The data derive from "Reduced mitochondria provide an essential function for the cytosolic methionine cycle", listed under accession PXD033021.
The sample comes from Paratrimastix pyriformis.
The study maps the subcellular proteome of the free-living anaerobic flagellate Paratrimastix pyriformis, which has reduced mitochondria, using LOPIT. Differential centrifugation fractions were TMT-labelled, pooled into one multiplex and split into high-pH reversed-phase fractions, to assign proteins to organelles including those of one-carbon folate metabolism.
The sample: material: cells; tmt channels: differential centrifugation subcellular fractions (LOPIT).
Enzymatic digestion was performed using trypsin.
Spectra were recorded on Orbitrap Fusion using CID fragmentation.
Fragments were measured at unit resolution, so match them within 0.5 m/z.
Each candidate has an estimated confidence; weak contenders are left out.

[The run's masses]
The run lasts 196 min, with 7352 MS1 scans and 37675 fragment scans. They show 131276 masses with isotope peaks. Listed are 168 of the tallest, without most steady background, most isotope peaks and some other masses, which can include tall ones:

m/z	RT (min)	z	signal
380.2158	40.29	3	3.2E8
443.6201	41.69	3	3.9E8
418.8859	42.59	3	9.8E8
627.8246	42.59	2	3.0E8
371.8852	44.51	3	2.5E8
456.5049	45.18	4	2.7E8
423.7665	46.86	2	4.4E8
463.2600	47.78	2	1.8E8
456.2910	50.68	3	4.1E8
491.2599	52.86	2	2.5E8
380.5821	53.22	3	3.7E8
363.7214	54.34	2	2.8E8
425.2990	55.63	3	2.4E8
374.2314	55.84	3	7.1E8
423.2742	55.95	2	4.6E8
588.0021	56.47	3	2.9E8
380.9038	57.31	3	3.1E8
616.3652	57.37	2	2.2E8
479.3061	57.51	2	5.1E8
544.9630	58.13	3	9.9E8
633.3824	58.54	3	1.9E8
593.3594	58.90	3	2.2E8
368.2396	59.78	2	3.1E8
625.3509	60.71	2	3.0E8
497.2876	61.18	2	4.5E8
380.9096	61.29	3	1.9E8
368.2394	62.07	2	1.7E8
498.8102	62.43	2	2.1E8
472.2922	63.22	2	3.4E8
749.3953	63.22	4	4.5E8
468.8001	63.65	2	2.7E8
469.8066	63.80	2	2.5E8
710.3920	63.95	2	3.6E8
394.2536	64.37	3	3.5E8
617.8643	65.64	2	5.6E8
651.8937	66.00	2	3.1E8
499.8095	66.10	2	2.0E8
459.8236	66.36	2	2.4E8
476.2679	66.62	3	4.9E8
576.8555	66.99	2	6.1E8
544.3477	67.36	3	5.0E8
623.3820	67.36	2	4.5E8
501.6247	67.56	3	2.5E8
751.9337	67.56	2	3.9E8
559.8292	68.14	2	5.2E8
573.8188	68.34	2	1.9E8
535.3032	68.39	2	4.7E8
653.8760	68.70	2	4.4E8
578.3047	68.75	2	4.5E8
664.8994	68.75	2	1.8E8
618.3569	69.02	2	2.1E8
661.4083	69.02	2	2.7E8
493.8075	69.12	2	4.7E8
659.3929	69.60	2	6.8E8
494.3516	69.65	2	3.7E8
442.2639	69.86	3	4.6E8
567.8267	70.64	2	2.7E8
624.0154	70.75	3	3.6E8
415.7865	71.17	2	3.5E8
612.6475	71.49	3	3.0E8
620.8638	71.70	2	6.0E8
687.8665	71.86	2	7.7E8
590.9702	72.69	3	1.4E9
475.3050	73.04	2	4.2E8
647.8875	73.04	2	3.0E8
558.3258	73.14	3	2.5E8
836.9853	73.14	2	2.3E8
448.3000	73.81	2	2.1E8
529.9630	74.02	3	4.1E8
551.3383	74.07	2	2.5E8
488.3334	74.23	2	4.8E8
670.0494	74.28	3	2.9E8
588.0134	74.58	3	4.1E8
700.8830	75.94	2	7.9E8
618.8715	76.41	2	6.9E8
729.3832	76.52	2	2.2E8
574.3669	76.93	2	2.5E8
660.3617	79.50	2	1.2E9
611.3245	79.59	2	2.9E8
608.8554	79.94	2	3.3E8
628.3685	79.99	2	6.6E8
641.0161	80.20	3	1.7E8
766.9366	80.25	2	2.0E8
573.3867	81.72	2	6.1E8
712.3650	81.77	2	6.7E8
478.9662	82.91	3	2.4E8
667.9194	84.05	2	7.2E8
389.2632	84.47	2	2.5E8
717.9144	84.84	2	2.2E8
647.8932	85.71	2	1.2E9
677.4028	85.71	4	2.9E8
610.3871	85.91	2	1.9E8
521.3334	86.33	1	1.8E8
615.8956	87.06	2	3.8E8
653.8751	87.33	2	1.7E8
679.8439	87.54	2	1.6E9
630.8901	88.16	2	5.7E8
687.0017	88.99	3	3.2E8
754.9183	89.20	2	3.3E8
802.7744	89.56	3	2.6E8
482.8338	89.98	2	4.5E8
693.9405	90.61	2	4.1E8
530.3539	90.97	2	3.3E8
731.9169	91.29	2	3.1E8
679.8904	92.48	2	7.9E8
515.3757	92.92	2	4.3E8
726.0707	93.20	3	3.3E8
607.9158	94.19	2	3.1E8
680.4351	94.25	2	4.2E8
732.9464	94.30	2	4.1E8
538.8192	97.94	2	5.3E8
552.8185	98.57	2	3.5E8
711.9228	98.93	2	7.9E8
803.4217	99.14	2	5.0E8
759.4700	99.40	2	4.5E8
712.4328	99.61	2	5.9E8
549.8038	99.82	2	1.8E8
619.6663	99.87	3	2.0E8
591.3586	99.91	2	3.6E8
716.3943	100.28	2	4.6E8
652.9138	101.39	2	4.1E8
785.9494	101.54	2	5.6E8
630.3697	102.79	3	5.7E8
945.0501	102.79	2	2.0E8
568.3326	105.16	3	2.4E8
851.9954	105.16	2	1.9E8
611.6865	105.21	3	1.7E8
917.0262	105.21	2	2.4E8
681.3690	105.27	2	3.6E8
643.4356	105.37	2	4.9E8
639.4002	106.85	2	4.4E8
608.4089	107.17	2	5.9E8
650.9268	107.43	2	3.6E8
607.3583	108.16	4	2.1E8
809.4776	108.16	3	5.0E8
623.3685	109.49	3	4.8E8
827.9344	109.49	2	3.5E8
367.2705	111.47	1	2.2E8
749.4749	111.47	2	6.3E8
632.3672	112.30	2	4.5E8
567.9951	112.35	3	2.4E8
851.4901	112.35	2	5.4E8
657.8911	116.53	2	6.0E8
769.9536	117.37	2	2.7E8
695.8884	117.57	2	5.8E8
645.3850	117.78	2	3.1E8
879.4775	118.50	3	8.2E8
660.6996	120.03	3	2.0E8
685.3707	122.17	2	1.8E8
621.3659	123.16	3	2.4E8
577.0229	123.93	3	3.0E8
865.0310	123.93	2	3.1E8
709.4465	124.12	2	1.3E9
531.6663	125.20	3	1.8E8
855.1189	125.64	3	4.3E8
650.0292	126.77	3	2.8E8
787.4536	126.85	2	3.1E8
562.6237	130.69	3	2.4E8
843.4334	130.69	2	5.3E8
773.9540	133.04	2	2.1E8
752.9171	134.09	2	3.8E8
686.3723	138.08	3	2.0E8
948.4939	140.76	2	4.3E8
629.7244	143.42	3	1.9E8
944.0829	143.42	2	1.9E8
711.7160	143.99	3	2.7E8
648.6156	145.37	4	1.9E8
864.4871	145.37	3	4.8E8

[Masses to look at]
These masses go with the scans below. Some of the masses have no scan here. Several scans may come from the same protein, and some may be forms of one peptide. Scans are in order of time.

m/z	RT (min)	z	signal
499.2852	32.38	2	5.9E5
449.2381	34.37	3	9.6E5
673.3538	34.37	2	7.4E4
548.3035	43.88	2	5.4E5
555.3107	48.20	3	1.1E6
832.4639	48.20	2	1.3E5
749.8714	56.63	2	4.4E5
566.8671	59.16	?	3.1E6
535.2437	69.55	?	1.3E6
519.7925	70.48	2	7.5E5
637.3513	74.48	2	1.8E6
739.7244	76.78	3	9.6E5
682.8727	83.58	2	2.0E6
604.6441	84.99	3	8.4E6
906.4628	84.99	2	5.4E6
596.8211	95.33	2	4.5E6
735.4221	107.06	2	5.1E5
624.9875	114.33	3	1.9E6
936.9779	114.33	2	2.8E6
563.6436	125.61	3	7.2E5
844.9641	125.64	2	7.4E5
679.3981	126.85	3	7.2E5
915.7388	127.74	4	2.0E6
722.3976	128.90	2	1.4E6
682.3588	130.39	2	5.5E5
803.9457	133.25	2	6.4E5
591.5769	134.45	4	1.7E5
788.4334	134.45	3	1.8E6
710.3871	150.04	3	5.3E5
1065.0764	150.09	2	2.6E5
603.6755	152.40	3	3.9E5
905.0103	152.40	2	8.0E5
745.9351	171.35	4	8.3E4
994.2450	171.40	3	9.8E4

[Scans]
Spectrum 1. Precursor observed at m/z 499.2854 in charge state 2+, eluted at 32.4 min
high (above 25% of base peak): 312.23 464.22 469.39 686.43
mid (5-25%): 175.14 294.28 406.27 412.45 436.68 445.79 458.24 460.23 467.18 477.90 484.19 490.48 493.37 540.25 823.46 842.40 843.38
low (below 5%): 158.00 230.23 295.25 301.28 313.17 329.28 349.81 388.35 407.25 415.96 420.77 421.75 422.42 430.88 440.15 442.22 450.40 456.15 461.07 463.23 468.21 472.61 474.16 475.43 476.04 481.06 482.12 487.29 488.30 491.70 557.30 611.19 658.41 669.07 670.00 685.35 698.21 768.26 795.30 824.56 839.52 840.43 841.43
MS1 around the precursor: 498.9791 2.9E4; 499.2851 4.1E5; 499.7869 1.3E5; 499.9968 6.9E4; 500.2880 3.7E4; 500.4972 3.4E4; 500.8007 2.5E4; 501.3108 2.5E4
Assignment: none found

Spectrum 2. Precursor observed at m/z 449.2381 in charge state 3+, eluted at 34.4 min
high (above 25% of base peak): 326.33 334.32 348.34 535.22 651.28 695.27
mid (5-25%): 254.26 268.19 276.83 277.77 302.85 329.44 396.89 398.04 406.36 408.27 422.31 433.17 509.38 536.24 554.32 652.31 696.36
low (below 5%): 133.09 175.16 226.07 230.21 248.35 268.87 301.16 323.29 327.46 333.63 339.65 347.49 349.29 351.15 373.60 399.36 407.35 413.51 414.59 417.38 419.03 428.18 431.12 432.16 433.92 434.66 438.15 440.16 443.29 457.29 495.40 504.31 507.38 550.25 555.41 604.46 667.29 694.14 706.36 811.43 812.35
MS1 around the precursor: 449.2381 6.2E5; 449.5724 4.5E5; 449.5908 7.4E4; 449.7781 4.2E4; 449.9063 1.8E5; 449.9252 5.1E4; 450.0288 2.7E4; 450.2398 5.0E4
Assignment: (tmt)-APHC(cam)PPQPGR
Estimated confidence: 0.99
From: Uncharacterized protein (PAPYR_1802, A0ABQ8US66)
What each peak is:
mz,ion
554.32,y5
651.28,y6
326.33,y6++
811.43,y7
406.36,y7++
301.16,b1
535.22,b3
268.19,b3++
695.27,b4
348.34,b4++
396.89,b5++
509.38,b7++
443.29,prec-H2O+++
536.24,b3 13C
555.41,y5 13C
652.31,y6 13C
696.36,b4 13C

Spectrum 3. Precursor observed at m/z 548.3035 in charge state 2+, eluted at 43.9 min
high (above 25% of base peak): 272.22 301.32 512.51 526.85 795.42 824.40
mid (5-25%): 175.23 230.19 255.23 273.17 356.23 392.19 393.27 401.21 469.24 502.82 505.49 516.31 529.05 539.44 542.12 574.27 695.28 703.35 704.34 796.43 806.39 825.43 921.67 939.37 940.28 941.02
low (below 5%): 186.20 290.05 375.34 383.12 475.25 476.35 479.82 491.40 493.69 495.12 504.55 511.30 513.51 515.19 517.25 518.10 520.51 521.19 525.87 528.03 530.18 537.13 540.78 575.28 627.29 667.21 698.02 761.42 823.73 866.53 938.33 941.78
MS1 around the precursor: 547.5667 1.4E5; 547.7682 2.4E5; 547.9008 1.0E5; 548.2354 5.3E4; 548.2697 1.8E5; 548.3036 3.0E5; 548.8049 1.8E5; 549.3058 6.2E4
Assignment: (tmt)-APAPEEPR
Estimated confidence: 0.99
From: RNA-binding protein with multiple splicing 2 (PAPYR_6938, A0ABQ8UIN8)
What each peak is:
mz,ion
175.23,y1
272.22,y2
401.21,y3
627.29,y5
795.42,y7
301.32,b1
469.24,b3
695.28,b5
824.40,b6
921.67,b7
255.23,y2-NH3
806.39,b6-H2O
539.44,prec-H2O++
796.43,y7 13C
825.43,b6 13C

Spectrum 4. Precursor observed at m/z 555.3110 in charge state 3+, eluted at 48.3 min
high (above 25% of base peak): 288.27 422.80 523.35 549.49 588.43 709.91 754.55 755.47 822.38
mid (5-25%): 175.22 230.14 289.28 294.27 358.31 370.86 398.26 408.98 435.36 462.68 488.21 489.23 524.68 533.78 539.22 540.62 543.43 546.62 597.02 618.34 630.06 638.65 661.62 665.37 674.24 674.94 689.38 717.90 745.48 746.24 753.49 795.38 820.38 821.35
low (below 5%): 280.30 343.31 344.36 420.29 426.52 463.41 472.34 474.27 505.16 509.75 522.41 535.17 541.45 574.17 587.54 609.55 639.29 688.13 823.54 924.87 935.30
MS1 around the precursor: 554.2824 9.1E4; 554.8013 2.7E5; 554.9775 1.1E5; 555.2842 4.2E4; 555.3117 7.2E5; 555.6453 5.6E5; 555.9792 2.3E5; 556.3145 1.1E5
Assignment: (tmt)-K(tmt)QEMAETAAAR
Estimated confidence: 0.99
From: Uncharacterized protein (PAPYR_10554, A0ABQ8UAL5)
What each peak is:
mz,ion
175.22,y1
489.23,y5
618.34,y6
689.38,y7
820.38,y8
539.22,y10++
587.54,b1
294.27,b1++
358.31,b2++
422.80,b3++
488.21,b4++
588.43,b6++
638.65,b7++
674.24,b8++
709.91,b9++
745.48,b10++
665.37,b8-H2O++
549.49,prec-H2O+++

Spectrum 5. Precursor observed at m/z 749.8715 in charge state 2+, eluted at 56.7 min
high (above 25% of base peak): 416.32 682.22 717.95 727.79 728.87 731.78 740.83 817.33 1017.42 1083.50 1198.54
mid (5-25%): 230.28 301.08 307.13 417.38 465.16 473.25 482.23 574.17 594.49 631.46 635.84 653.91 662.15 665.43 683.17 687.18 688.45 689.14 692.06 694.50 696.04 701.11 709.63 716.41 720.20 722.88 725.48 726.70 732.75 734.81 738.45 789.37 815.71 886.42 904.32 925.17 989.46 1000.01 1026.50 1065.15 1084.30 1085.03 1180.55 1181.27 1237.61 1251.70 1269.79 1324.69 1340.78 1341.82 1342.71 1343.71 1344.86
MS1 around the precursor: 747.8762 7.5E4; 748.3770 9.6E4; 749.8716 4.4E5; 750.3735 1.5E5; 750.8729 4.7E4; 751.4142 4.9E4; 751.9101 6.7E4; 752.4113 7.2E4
Assignment: (tmt)-ADGTGGESIYGSR
Estimated confidence: 0.99
From: peptidylprolyl isomerase (PAPYR_11920, A0ABQ8U2W1)
What each peak is:
mz,ion
482.23,y4
682.22,y6
925.17,y9
1026.50,y10
1083.50,y11
1198.54,y12
416.32,b2
473.25,b3
574.17,b4
631.46,b5
688.45,b6
817.33,b7
904.32,b8
1017.42,b9
1180.55,b10
1237.61,b11
1324.69,b12
465.16,y4-NH3
886.42,b8-H2O
789.37,a7
989.46,a9
740.83,prec-H2O++
417.38,b2 13C
683.17,y6 13C
1084.30,y11 13C

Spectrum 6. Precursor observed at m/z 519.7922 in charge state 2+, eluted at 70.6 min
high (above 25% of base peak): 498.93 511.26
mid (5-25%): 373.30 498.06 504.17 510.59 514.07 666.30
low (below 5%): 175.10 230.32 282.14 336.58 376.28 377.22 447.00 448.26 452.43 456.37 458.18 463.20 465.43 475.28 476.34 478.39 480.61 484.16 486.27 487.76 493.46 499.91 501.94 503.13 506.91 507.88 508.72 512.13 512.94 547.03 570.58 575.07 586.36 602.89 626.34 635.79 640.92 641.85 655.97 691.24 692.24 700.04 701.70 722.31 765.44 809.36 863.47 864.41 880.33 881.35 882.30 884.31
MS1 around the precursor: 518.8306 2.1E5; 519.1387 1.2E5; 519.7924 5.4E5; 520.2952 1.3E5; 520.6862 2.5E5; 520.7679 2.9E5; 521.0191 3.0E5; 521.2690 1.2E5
Assignment: (tmt)-SFSDVVR
Estimated confidence: 0.60
From: Uncharacterized protein (PAPYR_1802, A0ABQ8US66), if the peptide is right
What each peak is:
mz,ion
175.10,y1
373.30,y3
666.30,b4
765.44,b5
864.41,b6
511.26,prec-H2O++

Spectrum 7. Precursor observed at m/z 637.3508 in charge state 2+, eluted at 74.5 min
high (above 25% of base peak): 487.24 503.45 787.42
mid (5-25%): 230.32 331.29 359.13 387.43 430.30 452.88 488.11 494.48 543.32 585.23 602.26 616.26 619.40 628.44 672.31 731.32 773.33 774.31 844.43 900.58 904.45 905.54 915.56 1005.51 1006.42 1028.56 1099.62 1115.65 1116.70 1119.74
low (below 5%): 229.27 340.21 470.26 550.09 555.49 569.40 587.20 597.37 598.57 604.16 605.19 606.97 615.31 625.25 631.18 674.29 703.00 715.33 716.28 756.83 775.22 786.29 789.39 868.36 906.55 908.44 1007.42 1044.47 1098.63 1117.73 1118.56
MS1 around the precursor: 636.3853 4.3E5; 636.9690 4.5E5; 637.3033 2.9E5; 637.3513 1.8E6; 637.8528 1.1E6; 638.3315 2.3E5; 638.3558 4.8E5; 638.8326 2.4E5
Assignment: (tmt)-EALEDLQAR
Estimated confidence: 0.99
From: Uncharacterized protein (PAPYR_1802, A0ABQ8US66)
What each peak is:
mz,ion
487.24,y4
602.26,y5
731.32,y6
844.43,y7
915.56,y8
359.13,b1
430.30,b2
543.32,b3
672.31,b4
787.42,b5
900.58,b6
1028.56,b7
1099.62,b8
229.27,y2-NH3
470.26,y4-NH3
585.23,y5-NH3
331.29,a1
628.44,prec-H2O++
488.11,y4 13C

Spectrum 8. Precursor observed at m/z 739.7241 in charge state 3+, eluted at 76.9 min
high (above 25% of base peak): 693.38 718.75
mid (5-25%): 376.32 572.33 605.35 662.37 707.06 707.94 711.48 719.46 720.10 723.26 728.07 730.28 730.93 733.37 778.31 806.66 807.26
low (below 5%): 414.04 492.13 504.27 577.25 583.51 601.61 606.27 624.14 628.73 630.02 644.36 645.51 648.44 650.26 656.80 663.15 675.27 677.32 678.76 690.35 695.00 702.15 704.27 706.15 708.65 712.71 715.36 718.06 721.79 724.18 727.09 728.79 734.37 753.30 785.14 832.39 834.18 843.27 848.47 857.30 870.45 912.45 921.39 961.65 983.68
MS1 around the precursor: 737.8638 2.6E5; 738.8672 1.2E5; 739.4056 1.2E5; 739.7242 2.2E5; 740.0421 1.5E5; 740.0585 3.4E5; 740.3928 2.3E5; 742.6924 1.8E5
Assignment: (tmt)-TSGEHEIC(cam)LEVAGTQK(tmt)
Estimated confidence: 0.99
From: Glycoprotein 25l (PAPYR_1553, A0ABQ8UWD0)
What each peak is:
mz,ion
376.32,y1
504.27,y2
605.35,y3
662.37,y4
733.37,y5
832.39,y6
572.33,b8++
693.38,b10++
778.31,b12++
921.39,b15++
644.36,y4-H2O
715.36,y5-H2O
606.27,y3 13C
645.51,y4-H2O 13C
734.37,y5 13C

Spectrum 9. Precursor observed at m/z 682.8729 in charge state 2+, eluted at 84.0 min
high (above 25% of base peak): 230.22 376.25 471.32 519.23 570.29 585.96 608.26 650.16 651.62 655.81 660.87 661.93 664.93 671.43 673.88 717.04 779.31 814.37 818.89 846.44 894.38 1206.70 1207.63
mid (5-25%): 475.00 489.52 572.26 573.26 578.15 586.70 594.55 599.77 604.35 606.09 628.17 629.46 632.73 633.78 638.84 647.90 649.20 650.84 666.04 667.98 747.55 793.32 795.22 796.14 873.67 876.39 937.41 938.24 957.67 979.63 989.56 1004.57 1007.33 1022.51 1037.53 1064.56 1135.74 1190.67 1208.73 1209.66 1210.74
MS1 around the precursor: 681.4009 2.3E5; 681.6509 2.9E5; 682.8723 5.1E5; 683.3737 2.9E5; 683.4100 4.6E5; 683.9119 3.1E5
Assignment: (tmt)-AGLVFEGTGER
Estimated confidence: 0.99
From: Uncharacterized protein (PAPYR_1802, A0ABQ8US66)
What each peak is:
mz,ion
519.23,y5
795.22,y7
894.38,y8
1007.33,y9
1064.56,y10
471.32,b3
570.29,b4
846.44,b6
1004.57,b8
1190.67,b10
876.39,y8-H2O
673.88,prec-H2O++

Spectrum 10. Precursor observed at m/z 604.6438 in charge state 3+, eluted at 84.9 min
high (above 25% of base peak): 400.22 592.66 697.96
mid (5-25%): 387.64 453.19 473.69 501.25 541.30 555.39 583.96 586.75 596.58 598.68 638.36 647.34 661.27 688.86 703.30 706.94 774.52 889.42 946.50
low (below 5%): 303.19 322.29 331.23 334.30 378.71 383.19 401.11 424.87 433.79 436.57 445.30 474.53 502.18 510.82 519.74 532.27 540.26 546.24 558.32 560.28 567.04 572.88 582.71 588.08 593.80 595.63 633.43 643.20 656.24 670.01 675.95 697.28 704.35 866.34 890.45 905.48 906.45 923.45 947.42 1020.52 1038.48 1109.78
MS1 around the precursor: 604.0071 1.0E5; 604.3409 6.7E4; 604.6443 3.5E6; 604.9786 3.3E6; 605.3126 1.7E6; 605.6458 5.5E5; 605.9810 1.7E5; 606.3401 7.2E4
Assignment: (tmt)-AMQTLDGYTTTPGAR
Estimated confidence: 0.99
From: RNA-binding protein with multiple splicing 2 (PAPYR_6938, A0ABQ8UIN8)
What each peak is:
mz,ion
303.19,y3
400.22,y4
501.25,y5
703.30,y7
866.34,y8
433.79,y8++
923.45,y9
1038.48,y10
519.74,y10++
560.28,b3
661.27,b4
774.52,b5
889.42,b6
946.50,b7
473.69,b7++
555.39,b8++
706.94,b11++
383.19,y4-NH3
906.45,y9-NH3
647.34,b10-H2O++
697.96,b11-H2O++
532.27,a3
401.11,y4 13C
502.18,y5 13C
704.35,y7 13C
890.45,b6 13C
947.42,b7 13C

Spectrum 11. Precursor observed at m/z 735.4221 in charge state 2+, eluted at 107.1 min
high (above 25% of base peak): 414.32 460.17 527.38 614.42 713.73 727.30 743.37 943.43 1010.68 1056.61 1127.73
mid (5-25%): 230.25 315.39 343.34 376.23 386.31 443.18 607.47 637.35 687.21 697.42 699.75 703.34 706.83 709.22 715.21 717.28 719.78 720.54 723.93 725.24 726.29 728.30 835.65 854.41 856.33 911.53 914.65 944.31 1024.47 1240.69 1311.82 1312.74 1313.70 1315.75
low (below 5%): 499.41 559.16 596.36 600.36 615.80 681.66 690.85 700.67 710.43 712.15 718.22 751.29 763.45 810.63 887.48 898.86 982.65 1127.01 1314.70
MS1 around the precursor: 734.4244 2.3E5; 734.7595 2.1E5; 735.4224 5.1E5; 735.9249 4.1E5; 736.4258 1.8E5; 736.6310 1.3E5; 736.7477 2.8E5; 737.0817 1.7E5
Assignment: (tmt)-LALSEPAVPGMR
Estimated confidence: 0.99
From: Uncharacterized protein (PAPYR_1802, A0ABQ8US66)
What each peak is:
mz,ion
460.17,y4
559.16,y5
727.30,y7
856.33,y8
943.43,y9
1056.61,y10
1127.73,y11
343.34,b1
414.32,b2
527.38,b3
614.42,b4
743.37,b5
911.53,b7
1010.68,b8
443.18,y4-NH3
596.36,b4-H2O
725.24,b5-H2O
315.39,a1
386.31,a2
499.41,a3
982.65,a8
726.29,prec-H2O++
728.30,y7 13C
944.31,y9 13C

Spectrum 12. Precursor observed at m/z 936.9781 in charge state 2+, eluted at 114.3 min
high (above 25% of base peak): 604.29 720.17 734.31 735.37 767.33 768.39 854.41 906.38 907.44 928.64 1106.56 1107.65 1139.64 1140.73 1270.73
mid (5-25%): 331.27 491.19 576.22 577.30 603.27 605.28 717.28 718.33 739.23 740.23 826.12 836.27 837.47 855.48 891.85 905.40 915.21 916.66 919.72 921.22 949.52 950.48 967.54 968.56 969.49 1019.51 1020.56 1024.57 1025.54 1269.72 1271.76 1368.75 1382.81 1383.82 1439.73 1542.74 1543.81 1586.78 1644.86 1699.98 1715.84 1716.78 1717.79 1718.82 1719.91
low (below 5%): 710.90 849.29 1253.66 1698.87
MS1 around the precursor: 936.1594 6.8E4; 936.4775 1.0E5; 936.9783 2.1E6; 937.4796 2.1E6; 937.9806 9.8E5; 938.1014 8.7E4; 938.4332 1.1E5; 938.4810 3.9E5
Assignment: (tmt)-TC(cam)LYSIGDNNAFLR
Estimated confidence: 0.99
From: UPF0652 protein (PAPYR_5856, A0ABQ8UL75)
What each peak is:
mz,ion
734.31,y6
849.29,y7
906.38,y8
1019.51,y9
1106.56,y10
1269.72,y11
1382.81,y12
1542.74,y13
331.27,b1
491.19,b2
604.29,b3
767.33,b4
854.41,b5
967.54,b6
1024.57,b7
1139.64,b8
1253.66,b9
1698.87,b13
603.27,y5-NH3
717.28,y6-NH3
836.27,b5-H2O
949.52,b6-H2O
950.48,b6-NH3
576.22,a3
605.28,b3 13C
718.33,y6-NH3 13C
768.39,b4 13C
837.47,b5-H2O 13C
968.56,b6 13C

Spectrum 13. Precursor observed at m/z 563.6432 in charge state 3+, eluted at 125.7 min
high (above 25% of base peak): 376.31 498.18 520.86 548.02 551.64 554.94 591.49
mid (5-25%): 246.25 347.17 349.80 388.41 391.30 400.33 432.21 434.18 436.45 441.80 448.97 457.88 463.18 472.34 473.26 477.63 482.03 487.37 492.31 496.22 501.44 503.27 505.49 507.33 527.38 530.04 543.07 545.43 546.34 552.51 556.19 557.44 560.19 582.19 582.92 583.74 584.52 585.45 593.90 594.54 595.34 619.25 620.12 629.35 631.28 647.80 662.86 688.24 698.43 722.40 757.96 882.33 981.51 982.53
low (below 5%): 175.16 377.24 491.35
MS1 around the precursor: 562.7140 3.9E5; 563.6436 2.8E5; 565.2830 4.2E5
Assignment: (tmt)-IELLTDSGAGAWAR
Estimated confidence: 0.90
From: Uncharacterized protein (PAPYR_1802, A0ABQ8US66)
What each peak is:
mz,ion
175.16,y1
246.25,y2
432.21,y3
503.27,y4
560.19,y5
631.28,y6
688.24,y7
388.41,y8++
496.22,y10++
472.34,b2
585.45,b3
698.43,b4
501.44,b7++
530.04,b8++
593.90,b10++
629.35,b11++
722.40,b12++
757.96,b13++
487.37,y10-H2O++
492.31,b7-H2O++
520.86,b8-H2O++
557.44,a3

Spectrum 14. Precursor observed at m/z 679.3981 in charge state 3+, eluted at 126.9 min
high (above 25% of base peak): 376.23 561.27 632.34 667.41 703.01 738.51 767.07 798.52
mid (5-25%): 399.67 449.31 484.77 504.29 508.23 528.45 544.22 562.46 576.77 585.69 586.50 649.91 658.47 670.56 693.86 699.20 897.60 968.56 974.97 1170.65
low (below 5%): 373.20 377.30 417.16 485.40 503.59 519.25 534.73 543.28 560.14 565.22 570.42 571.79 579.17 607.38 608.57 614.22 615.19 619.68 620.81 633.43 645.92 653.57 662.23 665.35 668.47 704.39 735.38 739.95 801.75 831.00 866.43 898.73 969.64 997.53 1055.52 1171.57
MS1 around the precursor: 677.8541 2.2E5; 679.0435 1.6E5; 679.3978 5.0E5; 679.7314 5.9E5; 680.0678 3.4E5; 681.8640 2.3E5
Assignment: (tmt)-VLSGLVVASDYAAGQK(tmt)
Estimated confidence: 0.99
From: UPF0652 protein (PAPYR_5856, A0ABQ8UL75)
What each peak is:
mz,ion
376.23,y1
504.29,y2
561.27,y3
632.34,y4
866.43,y6
534.73,y8++
570.42,y9++
798.52,b6
897.60,b7
449.31,b7++
968.56,b8
484.77,b8++
528.45,b9++
1170.65,b10
585.69,b10++
667.41,b11++
703.01,b12++
738.51,b13++
767.07,b14++
831.00,b15++
543.28,y3-H2O
544.22,y3-NH3
377.30,y1 13C
562.46,y3 13C
633.43,y4 13C
898.73,b7 13C
969.64,b8 13C
1171.57,b10 13C

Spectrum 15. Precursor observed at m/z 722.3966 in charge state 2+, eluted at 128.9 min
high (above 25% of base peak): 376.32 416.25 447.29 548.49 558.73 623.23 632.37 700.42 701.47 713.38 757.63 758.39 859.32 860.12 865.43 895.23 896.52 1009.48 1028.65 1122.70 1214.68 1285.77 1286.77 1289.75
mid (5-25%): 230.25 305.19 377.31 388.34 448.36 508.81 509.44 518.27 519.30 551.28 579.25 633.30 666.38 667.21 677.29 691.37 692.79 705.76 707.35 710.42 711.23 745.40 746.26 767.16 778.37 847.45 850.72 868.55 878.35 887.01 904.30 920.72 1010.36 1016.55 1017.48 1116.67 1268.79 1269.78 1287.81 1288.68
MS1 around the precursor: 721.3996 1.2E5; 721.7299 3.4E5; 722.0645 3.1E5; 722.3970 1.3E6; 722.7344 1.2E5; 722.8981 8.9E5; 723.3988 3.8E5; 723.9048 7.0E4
Assignment: (tmt)-WYSTELLFR
Estimated confidence: 0.99
From: Uncharacterized protein (PAPYR_1802, A0ABQ8US66)
What each peak is:
mz,ion
548.49,y4
677.29,y5
778.37,y6
865.43,y7
1028.65,y8
416.25,b1
579.25,b2
666.38,b3
896.52,b5
1009.48,b6
1122.70,b7
1269.78,b8
305.19,y2-NH3
847.45,y7-H2O
388.34,a1
551.28,a2
868.55,a5
713.38,prec-H2O++
1010.36,b6 13C

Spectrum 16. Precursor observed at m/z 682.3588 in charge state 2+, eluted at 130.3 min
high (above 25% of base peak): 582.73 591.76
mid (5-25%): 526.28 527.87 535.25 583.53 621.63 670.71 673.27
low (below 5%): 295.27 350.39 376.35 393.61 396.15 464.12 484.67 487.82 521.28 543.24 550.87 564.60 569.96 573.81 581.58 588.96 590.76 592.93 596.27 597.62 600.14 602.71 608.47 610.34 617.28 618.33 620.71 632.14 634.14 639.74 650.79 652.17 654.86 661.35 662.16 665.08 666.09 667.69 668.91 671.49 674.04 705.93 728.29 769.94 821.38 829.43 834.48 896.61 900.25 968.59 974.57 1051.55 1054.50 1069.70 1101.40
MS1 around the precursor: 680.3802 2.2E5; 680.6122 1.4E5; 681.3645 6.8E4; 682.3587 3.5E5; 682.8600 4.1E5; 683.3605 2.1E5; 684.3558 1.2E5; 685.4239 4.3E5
Assignment: (tmt)-YAAGTGAFTLY
Estimated confidence: 0.85
From: Uncharacterized protein (PAPYR_1802, A0ABQ8US66)
What each peak is:
mz,ion
295.27,y2
543.24,y4
829.43,y8
535.25,b3
821.38,b7
968.59,b8
1069.70,b9
526.28,y4-NH3
1051.55,b9-H2O
673.27,prec-H2O++

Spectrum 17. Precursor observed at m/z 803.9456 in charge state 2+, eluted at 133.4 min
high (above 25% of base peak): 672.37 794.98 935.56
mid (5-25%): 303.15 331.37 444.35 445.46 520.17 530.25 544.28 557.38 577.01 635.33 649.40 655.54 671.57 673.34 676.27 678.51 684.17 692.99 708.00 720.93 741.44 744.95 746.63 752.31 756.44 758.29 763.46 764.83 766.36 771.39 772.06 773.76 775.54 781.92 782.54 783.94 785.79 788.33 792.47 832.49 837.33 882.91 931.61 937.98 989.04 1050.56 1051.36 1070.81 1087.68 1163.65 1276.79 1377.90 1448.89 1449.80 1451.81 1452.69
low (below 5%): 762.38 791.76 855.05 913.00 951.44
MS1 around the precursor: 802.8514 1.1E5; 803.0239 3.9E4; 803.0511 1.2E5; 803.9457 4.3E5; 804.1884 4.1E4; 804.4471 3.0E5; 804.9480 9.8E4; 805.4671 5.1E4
Assignment: (tmt)-TLLDC(cam)VRPLSFG
Estimated confidence: 0.99
From: Cancer susceptibility candidate protein 1 (PAPYR_5286, A0ABQ8UM48)
What each peak is:
mz,ion
775.54,y7
935.56,y8
1050.56,y9
1163.65,y10
1276.79,y11
331.37,b1
444.35,b2
557.38,b3
672.37,b4
832.49,b5
931.61,b6
1087.68,b7
649.40,b9++
692.99,b10++
303.15,a1
794.98,prec-H2O++
673.34,b4 13C

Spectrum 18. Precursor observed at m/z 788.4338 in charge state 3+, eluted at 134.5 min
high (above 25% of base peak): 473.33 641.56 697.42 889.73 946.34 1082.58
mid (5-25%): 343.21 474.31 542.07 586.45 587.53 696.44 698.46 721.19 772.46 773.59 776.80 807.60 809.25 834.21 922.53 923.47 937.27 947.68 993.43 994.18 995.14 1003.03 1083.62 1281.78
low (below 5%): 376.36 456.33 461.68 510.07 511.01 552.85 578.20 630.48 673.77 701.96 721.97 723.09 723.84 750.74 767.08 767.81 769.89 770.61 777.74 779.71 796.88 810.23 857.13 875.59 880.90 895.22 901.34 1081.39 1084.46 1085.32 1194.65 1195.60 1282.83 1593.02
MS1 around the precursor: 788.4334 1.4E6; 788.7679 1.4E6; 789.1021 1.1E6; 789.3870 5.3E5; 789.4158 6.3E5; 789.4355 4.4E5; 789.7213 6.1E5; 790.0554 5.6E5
Assignment: (tmt)-LSGPLPGAC(cam)PPDAEWLPK(tmt)
Estimated confidence: 0.99
From: RNA ligase (PAPYR_6741, A0ABQ8UEM1)
What each peak is:
mz,ion
376.36,y1
473.33,y2
586.45,y3
772.46,y4
1281.78,y9
641.56,y9++
834.21,y13++
343.21,b1
697.42,b5
922.53,b8
1082.58,b9
696.44,b12++
889.73,b15++
946.34,b16++
456.33,y2-NH3
474.31,y2 13C
587.53,y3 13C
698.46,b5 13C
773.59,y4 13C
923.47,b8 13C
1083.62,b9 13C
1282.83,y9 13C

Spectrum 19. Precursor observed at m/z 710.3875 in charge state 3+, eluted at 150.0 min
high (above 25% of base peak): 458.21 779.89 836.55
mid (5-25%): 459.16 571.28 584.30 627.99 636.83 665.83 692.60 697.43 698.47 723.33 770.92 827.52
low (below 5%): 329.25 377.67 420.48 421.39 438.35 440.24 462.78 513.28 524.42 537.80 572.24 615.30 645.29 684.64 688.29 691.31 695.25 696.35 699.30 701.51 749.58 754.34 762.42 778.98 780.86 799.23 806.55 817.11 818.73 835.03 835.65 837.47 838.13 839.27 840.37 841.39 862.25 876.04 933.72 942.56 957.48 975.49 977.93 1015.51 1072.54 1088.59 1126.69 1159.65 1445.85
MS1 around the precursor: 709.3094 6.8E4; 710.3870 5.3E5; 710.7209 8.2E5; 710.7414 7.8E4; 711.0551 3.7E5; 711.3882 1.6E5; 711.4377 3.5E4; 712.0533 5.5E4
Assignment: (tmt)-VALALGSTDGDTDLLPWR
Estimated confidence: 0.99
From: Uncharacterized protein (PAPYR_1802, A0ABQ8US66)
What each peak is:
mz,ion
458.21,y3
571.28,y4
1072.54,y9
688.29,y12++
329.25,b1
513.28,b3
584.30,b4
697.43,b5
754.34,b6
841.39,b7
665.83,b12++
1445.85,b13
723.33,b13++
779.89,b14++
836.55,b15++
770.92,b14-H2O++
827.52,b15-H2O++
459.16,y3 13C
572.24,y4 13C

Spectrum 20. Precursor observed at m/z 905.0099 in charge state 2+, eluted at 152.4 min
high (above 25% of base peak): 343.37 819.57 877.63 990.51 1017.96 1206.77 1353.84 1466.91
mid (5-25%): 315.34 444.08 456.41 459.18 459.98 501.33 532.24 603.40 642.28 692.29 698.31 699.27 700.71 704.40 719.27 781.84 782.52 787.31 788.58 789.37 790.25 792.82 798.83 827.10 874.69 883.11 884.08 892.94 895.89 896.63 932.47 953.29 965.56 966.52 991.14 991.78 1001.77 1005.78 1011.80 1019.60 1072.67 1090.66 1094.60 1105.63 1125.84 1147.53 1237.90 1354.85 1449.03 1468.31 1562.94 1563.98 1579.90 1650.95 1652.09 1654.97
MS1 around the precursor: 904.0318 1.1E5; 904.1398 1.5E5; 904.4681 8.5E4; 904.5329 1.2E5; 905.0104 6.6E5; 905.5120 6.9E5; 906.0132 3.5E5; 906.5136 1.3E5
Assignment: (tmt)-LLFTDLSAFTQPAR
Estimated confidence: 0.99
From: Uncharacterized protein (PAPYR_1802, A0ABQ8US66)
What each peak is:
mz,ion
719.27,y6
877.63,y8
990.51,y9
1105.63,y10
1206.77,y11
1353.84,y12
456.41,b2
603.40,b3
704.40,b4
819.57,b5
932.47,b6
1019.60,b7
1090.66,b8
1237.90,b9
1563.98,b12
1001.77,b7-H2O
1072.67,b8-H2O
315.34,a1
343.37,y3 or b1
1449.03,b11-H2O or y13-H2O
1466.91,y13 or b11
1354.85,y12 13C

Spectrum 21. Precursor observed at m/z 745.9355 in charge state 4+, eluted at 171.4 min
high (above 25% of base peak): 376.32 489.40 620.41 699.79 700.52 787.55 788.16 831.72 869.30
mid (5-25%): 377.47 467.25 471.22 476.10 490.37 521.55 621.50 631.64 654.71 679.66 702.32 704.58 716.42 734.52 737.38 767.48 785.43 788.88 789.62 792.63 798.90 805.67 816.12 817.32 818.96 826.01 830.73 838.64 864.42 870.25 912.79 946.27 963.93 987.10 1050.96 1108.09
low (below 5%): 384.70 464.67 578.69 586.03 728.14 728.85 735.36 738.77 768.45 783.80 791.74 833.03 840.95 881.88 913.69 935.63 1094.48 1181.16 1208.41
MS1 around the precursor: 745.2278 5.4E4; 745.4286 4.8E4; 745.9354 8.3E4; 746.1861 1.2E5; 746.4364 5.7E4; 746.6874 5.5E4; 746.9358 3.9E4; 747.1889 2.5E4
Assignment: (tmt)-DNVASLVLK(tmt)PLTDFQNFMIK(tmt)
Estimated confidence: 0.90
From: Uncharacterized protein (PAPYR_1802, A0ABQ8US66)
What each peak is:
mz,ion
376.32,y1
489.40,y2
620.41,y3
767.48,y4
716.42,b5
699.79,b9++
1050.96,b15++
1108.09,b16++
1181.16,b17++
734.52,y10-H2O++
377.47,y1 13C
490.37,y2 13C
621.50,y3 13C
768.45,y4 13C

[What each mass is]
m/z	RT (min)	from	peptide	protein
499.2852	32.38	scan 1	unknown	-
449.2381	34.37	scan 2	(tmt)-APHC(cam)PPQPGR	Uncharacterized protein (A0ABQ8US66)
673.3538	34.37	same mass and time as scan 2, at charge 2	(tmt)-APHC(cam)PPQPGR	Uncharacterized protein (A0ABQ8US66)
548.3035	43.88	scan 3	(tmt)-APAPEEPR	RNA-binding protein with multiple splicing 2 (A0ABQ8UIN8)
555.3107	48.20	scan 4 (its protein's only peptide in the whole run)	(tmt)-K(tmt)QEMAETAAAR	Uncharacterized protein (A0ABQ8UAL5) (rests on one peptide)
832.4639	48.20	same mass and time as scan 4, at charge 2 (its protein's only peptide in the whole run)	(tmt)-K(tmt)QEMAETAAAR	Uncharacterized protein (A0ABQ8UAL5) (rests on one peptide)
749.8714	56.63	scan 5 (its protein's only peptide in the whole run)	(tmt)-ADGTGGESIYGSR	peptidylprolyl isomerase (A0ABQ8U2W1) (rests on one peptide)
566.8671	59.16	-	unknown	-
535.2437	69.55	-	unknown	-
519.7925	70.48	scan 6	(tmt)-SFSDVVR (uncertain)	Uncharacterized protein (A0ABQ8US66), if the peptide is right
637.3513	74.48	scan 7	(tmt)-EALEDLQAR	Uncharacterized protein (A0ABQ8US66)
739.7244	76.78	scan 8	(tmt)-TSGEHEIC(cam)LEVAGTQK(tmt)	Glycoprotein 25l (A0ABQ8UWD0)
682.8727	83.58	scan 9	(tmt)-AGLVFEGTGER	Uncharacterized protein (A0ABQ8US66)
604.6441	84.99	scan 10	(tmt)-AMQTLDGYTTTPGAR	RNA-binding protein with multiple splicing 2 (A0ABQ8UIN8)
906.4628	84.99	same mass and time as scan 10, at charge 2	(tmt)-AMQTLDGYTTTPGAR	RNA-binding protein with multiple splicing 2 (A0ABQ8UIN8)
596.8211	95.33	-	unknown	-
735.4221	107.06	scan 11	(tmt)-LALSEPAVPGMR	Uncharacterized protein (A0ABQ8US66)
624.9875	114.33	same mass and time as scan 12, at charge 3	(tmt)-TC(cam)LYSIGDNNAFLR	UPF0652 protein (A0ABQ8UL75)
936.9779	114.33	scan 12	(tmt)-TC(cam)LYSIGDNNAFLR	UPF0652 protein (A0ABQ8UL75)
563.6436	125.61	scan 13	(tmt)-IELLTDSGAGAWAR	Uncharacterized protein (A0ABQ8US66)
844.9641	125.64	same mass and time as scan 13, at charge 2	(tmt)-IELLTDSGAGAWAR	Uncharacterized protein (A0ABQ8US66)
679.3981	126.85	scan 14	(tmt)-VLSGLVVASDYAAGQK(tmt)	UPF0652 protein (A0ABQ8UL75)
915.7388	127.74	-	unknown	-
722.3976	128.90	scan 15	(tmt)-WYSTELLFR	Uncharacterized protein (A0ABQ8US66)
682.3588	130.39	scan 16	(tmt)-YAAGTGAFTLY	Uncharacterized protein (A0ABQ8US66)
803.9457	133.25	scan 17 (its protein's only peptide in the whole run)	(tmt)-TLLDC(cam)VRPLSFG	Cancer susceptibility candidate protein 1 (A0ABQ8UM48) (rests on one peptide)
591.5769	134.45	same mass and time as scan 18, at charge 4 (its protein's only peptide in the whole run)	(tmt)-LSGPLPGAC(cam)PPDAEWLPK(tmt)	RNA ligase (A0ABQ8UEM1) (rests on one peptide)
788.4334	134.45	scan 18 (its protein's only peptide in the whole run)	(tmt)-LSGPLPGAC(cam)PPDAEWLPK(tmt)	RNA ligase (A0ABQ8UEM1) (rests on one peptide)
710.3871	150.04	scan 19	(tmt)-VALALGSTDGDTDLLPWR	Uncharacterized protein (A0ABQ8US66)
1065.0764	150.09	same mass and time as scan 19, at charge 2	(tmt)-VALALGSTDGDTDLLPWR	Uncharacterized protein (A0ABQ8US66)
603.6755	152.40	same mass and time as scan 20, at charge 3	(tmt)-LLFTDLSAFTQPAR	Uncharacterized protein (A0ABQ8US66)
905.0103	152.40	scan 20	(tmt)-LLFTDLSAFTQPAR	Uncharacterized protein (A0ABQ8US66)
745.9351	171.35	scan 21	(tmt)-DNVASLVLK(tmt)PLTDFQNFMIK(tmt)	Uncharacterized protein (A0ABQ8US66)
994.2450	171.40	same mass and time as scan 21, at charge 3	(tmt)-DNVASLVLK(tmt)PLTDFQNFMIK(tmt)	Uncharacterized protein (A0ABQ8US66)

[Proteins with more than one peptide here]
- Scans 2, 7, 9, 11, 13, 15, 16, 19, 20 and 21: 10 peptides of Uncharacterized protein (PAPYR_1802, A0ABQ8US66). These scans cover residues 4940-4953, 5399-5418, 6760-6768, 7320-7331, 7403-7416, 8290-8300, 8884-8901, 9516-9524, 9631-9640 and 9843-9853 of its 9875 residues. Scan 6 may belong here too.
- Scans 3 and 10: 2 peptides of RNA-binding protein with multiple splicing 2 (PAPYR_6938, A0ABQ8UIN8). These scans cover residues 171-178 and 239-253 of its 277 residues.
- Scans 12 and 14: 2 peptides of UPF0652 protein (PAPYR_5856, A0ABQ8UL75). These scans cover residues 215-230 and 361-374 of its 618 residues.